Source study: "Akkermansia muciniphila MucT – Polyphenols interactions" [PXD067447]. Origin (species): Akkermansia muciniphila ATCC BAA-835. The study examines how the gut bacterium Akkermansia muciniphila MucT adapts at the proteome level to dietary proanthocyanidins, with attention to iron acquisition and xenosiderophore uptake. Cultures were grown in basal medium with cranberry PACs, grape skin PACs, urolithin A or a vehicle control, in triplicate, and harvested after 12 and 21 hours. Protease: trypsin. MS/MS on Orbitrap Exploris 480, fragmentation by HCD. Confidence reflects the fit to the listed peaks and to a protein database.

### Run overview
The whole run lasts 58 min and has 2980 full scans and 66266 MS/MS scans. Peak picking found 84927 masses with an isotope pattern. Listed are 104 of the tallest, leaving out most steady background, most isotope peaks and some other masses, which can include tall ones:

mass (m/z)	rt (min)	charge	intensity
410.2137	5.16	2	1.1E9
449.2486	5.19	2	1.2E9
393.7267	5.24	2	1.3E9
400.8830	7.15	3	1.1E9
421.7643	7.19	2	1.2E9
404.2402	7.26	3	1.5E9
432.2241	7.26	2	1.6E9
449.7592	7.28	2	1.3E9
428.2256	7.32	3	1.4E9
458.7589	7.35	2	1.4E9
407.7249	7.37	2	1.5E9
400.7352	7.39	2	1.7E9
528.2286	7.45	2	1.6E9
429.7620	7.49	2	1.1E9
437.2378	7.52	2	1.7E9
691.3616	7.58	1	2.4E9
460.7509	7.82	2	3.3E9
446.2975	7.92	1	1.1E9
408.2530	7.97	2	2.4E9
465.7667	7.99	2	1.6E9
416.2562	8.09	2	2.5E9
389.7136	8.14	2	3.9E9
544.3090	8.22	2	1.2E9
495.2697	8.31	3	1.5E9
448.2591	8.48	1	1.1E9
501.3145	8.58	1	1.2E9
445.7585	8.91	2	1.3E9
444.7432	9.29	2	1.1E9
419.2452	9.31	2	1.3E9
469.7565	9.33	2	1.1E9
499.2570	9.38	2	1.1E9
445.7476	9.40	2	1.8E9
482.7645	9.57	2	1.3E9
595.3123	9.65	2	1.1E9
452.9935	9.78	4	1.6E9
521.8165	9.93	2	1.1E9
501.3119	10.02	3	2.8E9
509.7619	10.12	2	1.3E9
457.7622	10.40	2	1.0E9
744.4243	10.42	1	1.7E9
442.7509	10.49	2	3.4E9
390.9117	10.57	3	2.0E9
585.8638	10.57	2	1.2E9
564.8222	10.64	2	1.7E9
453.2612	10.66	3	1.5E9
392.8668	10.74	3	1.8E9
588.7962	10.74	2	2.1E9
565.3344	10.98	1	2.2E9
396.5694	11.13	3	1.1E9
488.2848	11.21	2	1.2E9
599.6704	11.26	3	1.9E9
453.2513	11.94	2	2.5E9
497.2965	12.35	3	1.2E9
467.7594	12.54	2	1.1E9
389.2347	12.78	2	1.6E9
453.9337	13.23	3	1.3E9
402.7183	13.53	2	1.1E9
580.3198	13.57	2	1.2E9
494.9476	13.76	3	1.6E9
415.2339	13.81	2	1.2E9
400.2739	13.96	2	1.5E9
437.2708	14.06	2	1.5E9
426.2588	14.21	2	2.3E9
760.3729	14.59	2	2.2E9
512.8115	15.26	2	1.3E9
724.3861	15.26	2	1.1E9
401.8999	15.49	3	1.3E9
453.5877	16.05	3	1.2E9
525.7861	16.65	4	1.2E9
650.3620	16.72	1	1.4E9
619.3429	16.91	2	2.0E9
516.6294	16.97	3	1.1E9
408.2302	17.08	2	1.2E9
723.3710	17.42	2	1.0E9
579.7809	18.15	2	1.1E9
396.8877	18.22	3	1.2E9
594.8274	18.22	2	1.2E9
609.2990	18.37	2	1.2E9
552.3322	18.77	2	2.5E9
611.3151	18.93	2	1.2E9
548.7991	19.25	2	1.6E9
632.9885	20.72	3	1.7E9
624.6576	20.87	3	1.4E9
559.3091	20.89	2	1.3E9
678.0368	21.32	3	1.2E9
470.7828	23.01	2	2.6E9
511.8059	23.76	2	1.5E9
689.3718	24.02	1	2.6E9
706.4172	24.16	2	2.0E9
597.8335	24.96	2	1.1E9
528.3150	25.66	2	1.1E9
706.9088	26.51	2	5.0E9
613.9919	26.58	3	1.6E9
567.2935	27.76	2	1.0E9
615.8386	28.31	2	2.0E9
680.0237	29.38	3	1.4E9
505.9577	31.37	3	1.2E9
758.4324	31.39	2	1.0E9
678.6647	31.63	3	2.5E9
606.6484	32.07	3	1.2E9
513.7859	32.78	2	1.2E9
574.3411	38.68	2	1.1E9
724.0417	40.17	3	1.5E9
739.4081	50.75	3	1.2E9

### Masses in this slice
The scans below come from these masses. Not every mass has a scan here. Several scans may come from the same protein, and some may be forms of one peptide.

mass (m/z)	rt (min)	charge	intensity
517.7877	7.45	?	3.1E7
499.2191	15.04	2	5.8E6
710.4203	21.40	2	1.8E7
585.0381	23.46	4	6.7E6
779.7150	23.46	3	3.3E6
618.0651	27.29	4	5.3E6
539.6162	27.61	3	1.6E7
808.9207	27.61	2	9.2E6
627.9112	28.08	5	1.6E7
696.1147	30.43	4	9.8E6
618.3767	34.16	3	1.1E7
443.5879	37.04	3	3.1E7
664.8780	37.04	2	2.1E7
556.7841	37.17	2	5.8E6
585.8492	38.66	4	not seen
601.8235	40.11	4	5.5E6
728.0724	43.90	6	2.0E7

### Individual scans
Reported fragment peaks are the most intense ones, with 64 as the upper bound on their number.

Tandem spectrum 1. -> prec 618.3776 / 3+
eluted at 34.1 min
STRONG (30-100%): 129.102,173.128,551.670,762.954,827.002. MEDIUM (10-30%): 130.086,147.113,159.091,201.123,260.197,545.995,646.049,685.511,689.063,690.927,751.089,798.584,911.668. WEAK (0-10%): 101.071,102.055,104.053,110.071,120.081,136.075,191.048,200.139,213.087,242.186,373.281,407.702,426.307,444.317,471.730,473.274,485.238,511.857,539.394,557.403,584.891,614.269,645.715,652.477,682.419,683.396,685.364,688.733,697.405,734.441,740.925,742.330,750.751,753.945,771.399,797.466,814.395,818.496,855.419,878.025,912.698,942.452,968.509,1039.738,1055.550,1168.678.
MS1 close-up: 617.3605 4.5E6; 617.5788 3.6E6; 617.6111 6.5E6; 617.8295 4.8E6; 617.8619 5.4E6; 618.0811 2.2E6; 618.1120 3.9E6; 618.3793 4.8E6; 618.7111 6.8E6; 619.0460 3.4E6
Call: SIKGSPDEQLLKLALLK, probability 99%
Annotated peaks:
* 101.07 = imm Q
* 102.06 = imm E
* 129.10 = y1-H2O
* 130.09 = y1-NH3
* 147.11 = y1
* 173.13 = a2
* 201.12 = b2
* 213.09 = internal PD
* 242.19 = y2-H2O
* 260.20 = y2
* 373.28 = y3
* 407.70 = b8(2+)
* 426.31 = y4-H2O
* 444.32 = y4
* 471.73 = b9(2+)
* 473.27 = b5
* 511.86 = y9-NH3(2+)
* 551.67 = y15(3+)
* 557.40 = y5
* 584.89 = y10(2+)
* 682.42 = y12-NH3(2+)
* 690.93 = y12(2+)
* 734.44 = y13(2+)
* 740.93 = b14(2+)
* 753.95 = y14-H2O(2+)
* 762.95 = y14(2+)
* 797.47 = b15(2+)
* 798.58 = y7
* 814.40 = b8
* 818.50 = y15-NH3(2+)
* 827.00 = y15(2+)
* 911.67 = y8
* 942.45 = b9
* 1039.74 = y9
* 1055.55 = b10

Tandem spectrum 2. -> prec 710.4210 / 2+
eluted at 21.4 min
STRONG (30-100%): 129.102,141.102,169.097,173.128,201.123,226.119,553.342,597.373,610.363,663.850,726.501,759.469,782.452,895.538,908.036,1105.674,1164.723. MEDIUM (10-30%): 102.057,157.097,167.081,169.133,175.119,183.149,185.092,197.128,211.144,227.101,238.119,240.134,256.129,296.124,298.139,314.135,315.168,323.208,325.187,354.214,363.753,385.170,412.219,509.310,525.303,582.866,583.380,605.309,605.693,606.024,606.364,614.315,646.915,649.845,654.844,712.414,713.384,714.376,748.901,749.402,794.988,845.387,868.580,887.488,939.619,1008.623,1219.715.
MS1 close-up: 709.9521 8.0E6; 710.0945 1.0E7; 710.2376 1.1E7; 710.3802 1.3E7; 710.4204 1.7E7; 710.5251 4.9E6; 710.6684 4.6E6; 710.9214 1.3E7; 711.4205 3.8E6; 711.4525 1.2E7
Call: SLNPLLANPPKGAK, probability 90%
Annotated peaks:
* 129.10 = y1-H2O
* 173.13 = a2
* 201.12 = b2
* 298.14 = b3-NH3
* 315.17 = b3
* 323.21 = internal PPK
* 325.19 = internal LNP
* 354.21 = internal PKGA
* 412.22 = b4
* 509.31 = internal PLLAN
* 525.30 = b5
* 553.34 = y11(2+)
* 597.37 = y6
* 606.36 = internal PLLANP
* 610.36 = y12(2+)
* 782.45 = y8
* 895.54 = y9
* 1008.62 = y10
* 1105.67 = y11
* 1219.72 = y12

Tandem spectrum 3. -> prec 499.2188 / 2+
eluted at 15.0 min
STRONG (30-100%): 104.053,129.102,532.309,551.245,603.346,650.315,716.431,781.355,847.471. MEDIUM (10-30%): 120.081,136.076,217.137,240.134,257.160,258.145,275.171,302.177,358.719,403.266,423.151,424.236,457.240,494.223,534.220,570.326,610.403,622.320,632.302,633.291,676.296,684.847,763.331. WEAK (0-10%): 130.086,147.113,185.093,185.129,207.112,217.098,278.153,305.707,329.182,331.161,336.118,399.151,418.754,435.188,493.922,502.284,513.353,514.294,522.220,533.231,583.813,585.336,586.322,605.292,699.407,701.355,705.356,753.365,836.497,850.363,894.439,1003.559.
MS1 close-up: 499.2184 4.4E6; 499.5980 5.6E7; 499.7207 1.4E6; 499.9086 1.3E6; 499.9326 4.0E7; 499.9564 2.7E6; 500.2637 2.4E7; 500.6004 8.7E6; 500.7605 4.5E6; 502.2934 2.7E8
Call: FSSPDADMK, probability 99%
Annotated peaks:
* 104.05 = imm M
* 120.08 = imm F
* 129.10 = y1-H2O
* 130.09 = y1-NH3
* 147.11 = y1
* 207.11 = a2
* 217.10 = b2-H2O
* 278.15 = y2
* 534.22 = b5
* 676.30 = y6
* 763.33 = y7
* 850.36 = y8
Looks chimeric with: KSDYGVMLAEKQK [z=3] - y2 275.17, b3 331.16, y3 403.27, b4 494.22, y4 532.31, b5 551.25, y5 603.35, b6 650.32, y6 716.43, b7 781.36, y7 847.47, b8 894.44, y9 1003.56

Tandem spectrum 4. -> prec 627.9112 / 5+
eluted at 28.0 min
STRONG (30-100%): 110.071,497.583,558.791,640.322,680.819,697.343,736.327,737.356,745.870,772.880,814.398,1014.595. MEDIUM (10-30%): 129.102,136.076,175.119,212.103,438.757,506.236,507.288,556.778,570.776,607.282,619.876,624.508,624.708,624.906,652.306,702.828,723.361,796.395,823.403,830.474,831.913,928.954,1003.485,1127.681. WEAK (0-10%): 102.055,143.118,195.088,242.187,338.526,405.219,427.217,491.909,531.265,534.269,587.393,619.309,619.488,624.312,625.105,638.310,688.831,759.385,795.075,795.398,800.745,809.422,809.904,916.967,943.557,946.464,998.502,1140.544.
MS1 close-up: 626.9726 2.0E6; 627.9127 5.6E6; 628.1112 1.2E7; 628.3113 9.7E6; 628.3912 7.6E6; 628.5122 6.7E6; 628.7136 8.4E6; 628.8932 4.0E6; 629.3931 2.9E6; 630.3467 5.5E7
Call: ARYDTEPLGHYGLATPNYCHFTSPIRR, probability 99%
Annotated peaks:
* 102.06 = imm E
* 110.07 = imm H
* 136.08 = imm Y
* 175.12 = y1
* 195.09 = internal GH
* 212.10 = internal PN
* 338.53 = y8(3+)
* 427.22 = y10(3+)
* 438.76 = y7(2+)
* 491.91 = b13(3+)
* 497.58 = y12(3+)
* 506.24 = b4
* 507.29 = y8(2+)
* 531.27 = y13(3+)
* 558.79 = y9(2+)
* 570.78 = b10(2+)
* 607.28 = b5
* 624.31 = parent-H2O(5+)
* 624.51 = parent-NH3(5+)
* 624.71 = parent-NH3(5+) isotope
* 624.91 = parent-NH3(5+) 2nd isotope
* 625.11 = parent-NH3(5+) 3rd isotope
* 640.32 = y10(2+)
* 652.31 = b11(2+)
* 680.82 = b12(2+)
* 688.83 = y11-NH3(2+)
* 697.34 = y11(2+)
* 736.33 = b6
* 737.36 = b13(2+)
* 745.87 = y12(2+)
* 772.88 = b14(2+)
* 796.40 = y13(2+)
* 800.75 = y21(3+)
* 814.40 = b15-H2O(2+)
* 823.40 = b15(2+)
* 831.91 = y14(2+)
* 916.97 = y16(2+)
* 928.95 = b17(2+)
* 946.46 = b8
* 998.50 = y17(2+)
* 1003.49 = b9
* 1140.54 = b10
Looks chimeric with: KLALNEVSLIR [z=2] - b2 242.19, y7 830.47, y8 943.56, y9 1014.60, y10 1127.68

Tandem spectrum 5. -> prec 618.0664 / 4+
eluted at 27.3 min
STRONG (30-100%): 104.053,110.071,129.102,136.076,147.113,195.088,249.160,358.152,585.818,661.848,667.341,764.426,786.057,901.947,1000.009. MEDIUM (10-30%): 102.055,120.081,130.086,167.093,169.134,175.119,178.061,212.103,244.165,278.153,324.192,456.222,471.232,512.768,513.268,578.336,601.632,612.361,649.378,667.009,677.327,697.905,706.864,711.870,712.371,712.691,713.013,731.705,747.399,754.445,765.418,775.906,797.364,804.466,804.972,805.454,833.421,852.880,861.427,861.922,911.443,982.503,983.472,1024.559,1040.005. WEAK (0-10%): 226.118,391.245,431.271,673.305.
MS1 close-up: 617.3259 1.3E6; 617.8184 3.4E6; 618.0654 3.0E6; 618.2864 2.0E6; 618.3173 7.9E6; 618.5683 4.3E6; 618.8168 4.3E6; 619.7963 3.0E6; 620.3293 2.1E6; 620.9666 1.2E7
Call: LYGHPVHDIDQRQYLNELMK, probability 99%
Annotated peaks:
* 102.06 = imm E
* 104.05 = imm M
* 110.07 = imm H
* 129.10 = y1-H2O
* 130.09 = y1-NH3
* 136.08 = imm Y
* 147.11 = y1
* 167.09 = internal GH-CO
* 195.09 = internal GH
* 249.16 = a2
* 278.15 = y2
* 358.15 = internal YGH
* 391.25 = y3
* 471.23 = b4
* 601.63 = y14(3+)
* 661.85 = y10(2+)
* 667.01 = y16(3+)
* 667.34 = y16(3+) isotope
* 677.33 = internal PVHDID
* 712.69 = y17(3+)
* 731.71 = y18(3+)
* 747.40 = y6
* 775.91 = y12(2+)
* 786.06 = y19(3+)
* 833.42 = y13(2+)
* 861.92 = b14(2+)
* 901.95 = y14(2+)
* 1000.01 = y16(2+)
* 1040.01 = b17(2+)

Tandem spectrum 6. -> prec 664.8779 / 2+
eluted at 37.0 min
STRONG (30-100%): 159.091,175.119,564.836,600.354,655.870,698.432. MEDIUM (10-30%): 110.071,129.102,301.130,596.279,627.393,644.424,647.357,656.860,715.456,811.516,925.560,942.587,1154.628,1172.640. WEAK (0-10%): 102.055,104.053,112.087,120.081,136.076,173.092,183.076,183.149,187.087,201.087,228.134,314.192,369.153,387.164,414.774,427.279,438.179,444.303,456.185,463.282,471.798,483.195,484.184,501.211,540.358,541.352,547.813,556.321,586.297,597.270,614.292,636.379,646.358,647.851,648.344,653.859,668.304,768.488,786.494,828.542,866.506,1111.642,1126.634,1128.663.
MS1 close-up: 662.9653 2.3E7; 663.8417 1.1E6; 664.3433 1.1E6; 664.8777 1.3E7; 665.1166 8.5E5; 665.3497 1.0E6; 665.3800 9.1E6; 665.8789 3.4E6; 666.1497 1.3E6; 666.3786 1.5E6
Call: EAWNLASILRR, probability 99%
Annotated peaks:
* 102.06 = a1
* 112.09 = imm R-NH3
* 159.09 = imm W
* 173.09 = a2
* 175.12 = y1
* 183.08 = b2-H2O
* 201.09 = b2
* 228.13 = internal NL
* 301.13 = internal WN
* 314.19 = y2-NH3
* 369.15 = b3-H2O
* 387.16 = b3
* 414.77 = y7(2+)
* 427.28 = y3-NH3
* 444.30 = y3
* 463.28 = y8-NH3(2+)
* 471.80 = y8(2+)
* 483.20 = b4-H2O
* 484.18 = b4-NH3
* 501.21 = b4
* 540.36 = y4-NH3
* 556.32 = y9-NH3(2+)
* 564.84 = y9(2+)
* 586.30 = a5
* 596.28 = b5-H2O
* 597.27 = b5-NH3
* 600.35 = y10(2+)
* 614.29 = b5
* 627.39 = y5-NH3
* 644.42 = y5
* 655.87 = parent-H2O(2+)
* 668.30 = b6-NH3
* 698.43 = y6-NH3
* 715.46 = y6
* 811.52 = y7-NH3
* 828.54 = y7
* 925.56 = y8-NH3
* 942.59 = y8
* 1111.64 = y9-NH3
* 1126.63 = a10
* 1128.66 = y9
* 1154.63 = b10

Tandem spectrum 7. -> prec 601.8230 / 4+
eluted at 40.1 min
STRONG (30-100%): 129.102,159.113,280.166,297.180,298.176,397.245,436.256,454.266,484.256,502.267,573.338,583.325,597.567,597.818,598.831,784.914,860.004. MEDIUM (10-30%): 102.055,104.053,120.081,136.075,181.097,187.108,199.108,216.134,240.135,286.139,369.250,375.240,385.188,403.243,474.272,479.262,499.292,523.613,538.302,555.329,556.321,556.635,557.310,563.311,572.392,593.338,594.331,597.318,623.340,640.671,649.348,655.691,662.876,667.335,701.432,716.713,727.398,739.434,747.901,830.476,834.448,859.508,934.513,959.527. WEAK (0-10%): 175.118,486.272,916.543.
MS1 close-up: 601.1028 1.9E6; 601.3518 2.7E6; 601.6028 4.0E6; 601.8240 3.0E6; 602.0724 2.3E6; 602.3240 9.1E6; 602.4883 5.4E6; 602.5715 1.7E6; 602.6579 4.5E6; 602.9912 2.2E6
Call: QKLDFRALVDQMEEEGKLVR, probability 90%
Annotated peaks:
* 102.06 = imm E
* 104.05 = imm M
* 120.08 = b2-H2O(2+)
* 175.12 = y1
* 240.14 = b2-NH3
* 572.39 = y5
* 597.32 = parent-H2O(4+)
* 597.57 = parent-NH3(4+)
* 597.82 = parent-NH3(4+) isotope
* 640.67 = y16(3+)
* 649.35 = b11-NH3(2+)
* 667.34 = y11(2+)
* 701.43 = y6
* 716.71 = y18(3+)
* 830.48 = y7
* 959.53 = y8

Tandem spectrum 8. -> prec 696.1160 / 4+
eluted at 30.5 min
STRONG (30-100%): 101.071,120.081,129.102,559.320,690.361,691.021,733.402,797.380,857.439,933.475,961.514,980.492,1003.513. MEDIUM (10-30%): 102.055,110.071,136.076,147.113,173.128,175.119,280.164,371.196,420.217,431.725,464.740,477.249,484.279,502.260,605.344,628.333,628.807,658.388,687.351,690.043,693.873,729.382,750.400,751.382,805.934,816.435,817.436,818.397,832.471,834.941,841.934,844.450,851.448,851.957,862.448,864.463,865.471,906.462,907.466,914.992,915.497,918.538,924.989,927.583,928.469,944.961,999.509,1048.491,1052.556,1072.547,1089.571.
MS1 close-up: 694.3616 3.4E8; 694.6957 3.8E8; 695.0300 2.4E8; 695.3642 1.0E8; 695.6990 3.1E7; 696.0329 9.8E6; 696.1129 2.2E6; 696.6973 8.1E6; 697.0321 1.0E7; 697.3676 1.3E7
Call: ARLTYQEAFAMLKGNDKGEVPSTVR, probability 99%
Annotated peaks:
* 101.07 = imm Q
* 102.06 = imm E
* 120.08 = imm F
* 136.08 = imm Y
* 175.12 = y1
* 280.16 = y5(2+)
* 420.22 = y12(3+)
* 431.73 = b7(2+)
* 559.32 = y5
* 605.34 = b5
* 658.39 = y6
* 693.87 = y13(2+)
* 733.40 = b6
* 750.40 = y14(2+)
* 844.45 = y8
* 851.45 = y16(2+)
* 851.96 = y16(2+) isotope
* 862.45 = b7
* 924.99 = y17(2+)
* 933.48 = b8
Looks chimeric with: KGDIDVTQAAQEVQKAMQK [z=3] - y1 147.11, y4 477.25, b6 628.33, b7 729.38, y7 832.47, b8 857.44, b9 928.47, y8 961.51, b10 999.51, y9 1089.57

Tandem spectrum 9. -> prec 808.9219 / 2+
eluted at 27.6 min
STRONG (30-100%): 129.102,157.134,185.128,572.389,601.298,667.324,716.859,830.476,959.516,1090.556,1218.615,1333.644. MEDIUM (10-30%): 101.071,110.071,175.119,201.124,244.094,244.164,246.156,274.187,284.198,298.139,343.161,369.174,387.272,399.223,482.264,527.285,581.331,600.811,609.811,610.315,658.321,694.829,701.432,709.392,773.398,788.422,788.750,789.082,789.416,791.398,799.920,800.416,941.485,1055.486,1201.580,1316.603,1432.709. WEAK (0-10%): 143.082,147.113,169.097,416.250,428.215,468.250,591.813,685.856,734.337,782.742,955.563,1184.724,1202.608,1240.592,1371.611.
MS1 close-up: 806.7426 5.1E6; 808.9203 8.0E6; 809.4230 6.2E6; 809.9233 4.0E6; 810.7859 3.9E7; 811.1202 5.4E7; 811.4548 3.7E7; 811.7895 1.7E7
Relative to scan 7, the neutral mass is about 787.43 Da lighter. The peaks in common include that scan's y1, y5, y6, y7, y8 and y11(2+).
Call: ALVDQMEEEGKLVR, probability 99%
Annotated peaks:
* 101.07 = imm Q
* 157.13 = a2
* 175.12 = y1
* 185.13 = b2
* 244.09 = internal DQ
* 274.19 = y2
* 284.20 = b3
* 343.16 = internal VDQ
* 387.27 = y3
* 399.22 = b4
* 527.29 = b5
* 572.39 = y5
* 600.81 = y10-H2O(2+)
* 601.30 = y10-NH3(2+)
* 609.81 = y10(2+)
* 610.32 = y10(2+) isotope
* 658.32 = b6
* 667.32 = y11(2+)
* 701.43 = y6
* 716.86 = y12(2+)
* 773.40 = y13(2+)
* 799.92 = parent-H2O(2+)
* 800.42 = parent-H2O(2+) isotope
* 830.48 = y7
* 959.52 = y8
* 1090.56 = y9
* 1201.58 = y10-NH3
* 1218.62 = y10
* 1333.64 = y11
* 1432.71 = y12

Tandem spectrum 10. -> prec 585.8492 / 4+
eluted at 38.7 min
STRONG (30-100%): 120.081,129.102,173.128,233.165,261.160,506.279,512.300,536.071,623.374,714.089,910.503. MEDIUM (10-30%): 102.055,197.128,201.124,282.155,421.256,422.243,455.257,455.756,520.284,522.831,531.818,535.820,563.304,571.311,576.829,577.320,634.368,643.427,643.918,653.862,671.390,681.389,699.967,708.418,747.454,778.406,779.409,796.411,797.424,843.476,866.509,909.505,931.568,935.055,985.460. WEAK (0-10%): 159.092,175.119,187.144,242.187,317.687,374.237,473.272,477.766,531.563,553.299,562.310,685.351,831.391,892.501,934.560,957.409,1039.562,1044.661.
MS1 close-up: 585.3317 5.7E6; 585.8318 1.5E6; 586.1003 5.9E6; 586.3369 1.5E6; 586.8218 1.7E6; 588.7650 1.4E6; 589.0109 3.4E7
Relative to scan 1, the neutral mass is about 487.26 Da heavier. Shared peaks include scan 1's b2 and b5. Shifted by that mass, divided by the ion's charge: that scan's y1 to 634.37 (y5 here), y2 to 747.45 (y6 here), y4 to 931.57 (y8 here), y5 to 1044.66 (y9 here), y12(2+) to 934.56 (y16(2+) here).
Call: SIKGSPDEQLLKLALLKSLMR, probability 99%
Annotated peaks:
* 102.06 = imm E
* 173.13 = a2
* 175.12 = y1
* 201.12 = b2
* 317.69 = y5(2+)
* 374.24 = y6(2+)
* 455.26 = b5-H2O
* 473.27 = b5
* 506.28 = y4
* 522.83 = y9(2+)
* 535.82 = y19(4+)
* 536.07 = y19(4+) isotope
* 553.30 = b6-NH3
* 623.37 = y16(3+)
* 634.37 = y5
* 643.43 = y11(2+)
* 671.39 = y18(3+)
* 685.35 = b7
* 699.97 = y12(2+)
* 714.09 = y19(3+)
* 747.45 = y6
* 931.57 = y8
* 934.56 = y16(2+)
* 935.06 = y16(2+) isotope
* 1044.66 = y9

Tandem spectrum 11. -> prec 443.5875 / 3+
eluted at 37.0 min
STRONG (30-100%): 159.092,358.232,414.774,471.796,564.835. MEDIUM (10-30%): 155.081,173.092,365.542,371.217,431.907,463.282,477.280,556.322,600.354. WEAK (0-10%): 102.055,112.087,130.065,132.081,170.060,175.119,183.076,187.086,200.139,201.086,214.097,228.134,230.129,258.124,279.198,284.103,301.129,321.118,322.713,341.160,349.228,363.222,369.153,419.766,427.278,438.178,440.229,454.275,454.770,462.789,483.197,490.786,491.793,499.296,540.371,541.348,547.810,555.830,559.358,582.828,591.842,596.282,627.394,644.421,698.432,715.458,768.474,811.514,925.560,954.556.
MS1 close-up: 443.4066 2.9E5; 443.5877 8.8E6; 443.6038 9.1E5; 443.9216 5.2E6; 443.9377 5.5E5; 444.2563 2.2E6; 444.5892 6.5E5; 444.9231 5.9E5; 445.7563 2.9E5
The same neutral mass as scan 6, in a different charge state and at about the same time. Recurring here: that scan's b2, y1, y5, y6, y7(2+), y8(2+), y9(2+) and y10(2+).
Call: EAWNLASILRR, probability 99%
Annotated peaks:
* 102.06 = a1
* 112.09 = imm R-NH3
* 159.09 = imm W
* 173.09 = a2
* 175.12 = y1
* 183.08 = b2-H2O
* 200.14 = internal NL-CO
* 201.09 = b2
* 228.13 = internal NL
* 230.13 = internal AW-CO
* 258.12 = internal AW
* 279.20 = y4(2+)
* 301.13 = internal WN
* 322.71 = y5(2+)
* 349.23 = y6-H2O(2+)
* 358.23 = y6(2+)
* 369.15 = b3-H2O
* 414.77 = y7(2+)
* 427.28 = y3-NH3
* 462.79 = y8-H2O(2+)
* 463.28 = y8-NH3(2+)
* 471.80 = y8(2+)
* 483.20 = b4-H2O
* 555.83 = y9-H2O(2+)
* 556.32 = y9-NH3(2+)
* 564.84 = y9(2+)
* 591.84 = y10-NH3(2+)
* 596.28 = b5-H2O
* 600.35 = y10(2+)
* 627.39 = y5-NH3
* 644.42 = y5
* 698.43 = y6-NH3
* 715.46 = y6
* 811.51 = y7-NH3
* 925.56 = y8-NH3

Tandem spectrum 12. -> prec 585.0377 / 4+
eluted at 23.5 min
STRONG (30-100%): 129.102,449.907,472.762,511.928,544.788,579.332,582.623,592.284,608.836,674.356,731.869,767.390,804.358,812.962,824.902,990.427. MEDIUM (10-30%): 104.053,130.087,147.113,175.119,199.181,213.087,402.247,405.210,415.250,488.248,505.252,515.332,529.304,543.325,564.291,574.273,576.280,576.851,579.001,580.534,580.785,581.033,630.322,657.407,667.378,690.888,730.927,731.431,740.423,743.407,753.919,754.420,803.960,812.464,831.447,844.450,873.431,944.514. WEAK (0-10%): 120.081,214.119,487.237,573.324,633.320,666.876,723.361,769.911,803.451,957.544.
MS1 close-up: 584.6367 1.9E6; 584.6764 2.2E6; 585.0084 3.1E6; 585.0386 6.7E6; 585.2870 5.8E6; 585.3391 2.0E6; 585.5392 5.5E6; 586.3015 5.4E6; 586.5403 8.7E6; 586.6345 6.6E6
Call: NRFSSPDADMKARVEEVTER, probability 99%
Annotated peaks:
* 104.05 = imm M
* 120.08 = imm F
* 175.12 = y1
* 213.09 = internal PD
* 405.21 = y3
* 449.91 = y11(3+)
* 487.24 = b4-H2O
* 488.25 = y12(3+)
* 505.25 = b4
* 511.93 = y13(3+)
* 544.79 = y9(2+)
* 564.29 = a5
* 574.27 = b5-H2O
* 580.53 = parent-H2O(4+)
* 580.79 = parent-NH3(4+)
* 581.03 = parent-NH3(4+) isotope
* 582.62 = y15(3+)
* 592.28 = b5
* 608.84 = y10(2+)
* 633.32 = y5
* 674.36 = y11(2+)
* 723.36 = y12-NH3(2+)
* 731.87 = y12(2+)
* 767.39 = y13(2+)
* 804.36 = b7
* 824.90 = y14(2+)
* 873.43 = y15(2+)
* 990.43 = b9

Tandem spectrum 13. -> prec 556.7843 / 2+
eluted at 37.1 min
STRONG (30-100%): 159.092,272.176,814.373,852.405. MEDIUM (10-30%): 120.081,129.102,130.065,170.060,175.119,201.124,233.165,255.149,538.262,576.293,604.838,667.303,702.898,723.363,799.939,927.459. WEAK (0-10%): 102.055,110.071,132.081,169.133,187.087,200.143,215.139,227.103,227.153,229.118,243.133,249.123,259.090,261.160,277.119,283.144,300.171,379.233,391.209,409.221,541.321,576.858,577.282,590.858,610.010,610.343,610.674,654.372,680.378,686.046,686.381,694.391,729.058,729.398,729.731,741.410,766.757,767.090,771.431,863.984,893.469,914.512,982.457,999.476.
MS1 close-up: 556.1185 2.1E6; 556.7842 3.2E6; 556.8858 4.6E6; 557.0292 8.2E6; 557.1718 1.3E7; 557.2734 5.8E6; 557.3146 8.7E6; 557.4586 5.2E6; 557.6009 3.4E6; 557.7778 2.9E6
Call: LFEFGQLCR, probability 99%
Annotated peaks:
* 102.06 = imm E
* 120.08 = imm F
* 175.12 = y1
* 233.17 = a2
* 261.16 = b2
* 391.21 = y3
* 576.29 = y5
* 723.36 = y6
* 852.41 = y7
* 999.48 = y8

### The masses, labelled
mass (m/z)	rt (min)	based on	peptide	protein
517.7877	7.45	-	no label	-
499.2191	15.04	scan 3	FSSPDADMK	rnr
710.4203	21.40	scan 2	SLNPLLANPPKGAK	rnr
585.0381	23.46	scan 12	NRFSSPDADMKARVEEVTER	rnr
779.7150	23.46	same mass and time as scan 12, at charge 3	NRFSSPDADMKARVEEVTER	rnr
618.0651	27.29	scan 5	LYGHPVHDIDQRQYLNELMK	rnr
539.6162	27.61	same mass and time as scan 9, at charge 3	ALVDQMEEEGKLVR	rnr
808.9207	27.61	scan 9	ALVDQMEEEGKLVR	rnr
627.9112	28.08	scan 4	ARYDTEPLGHYGLATPNYCHFTSPIRR	rnr
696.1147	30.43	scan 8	ARLTYQEAFAMLKGNDKGEVPSTVR	rnr
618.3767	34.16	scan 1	SIKGSPDEQLLKLALLK	rnr
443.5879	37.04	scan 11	EAWNLASILRR	rnr
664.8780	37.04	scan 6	EAWNLASILRR	rnr
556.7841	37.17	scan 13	LFEFGQLCR	rnr
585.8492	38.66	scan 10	SIKGSPDEQLLKLALLKSLMR	rnr
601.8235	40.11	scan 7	QKLDFRALVDQMEEEGKLVR	rnr
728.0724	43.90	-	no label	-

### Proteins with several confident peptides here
- Scans 1, 2, 3, 4, 5, 6, 7, 8, 9, 10, 11, 12 and 13: 12 peptides of Ribonuclease R (rnr, B2UQL2). These scans cover residues 36-55, 141-160, 392-427, 502-578 and 587-600 of its 756 residues.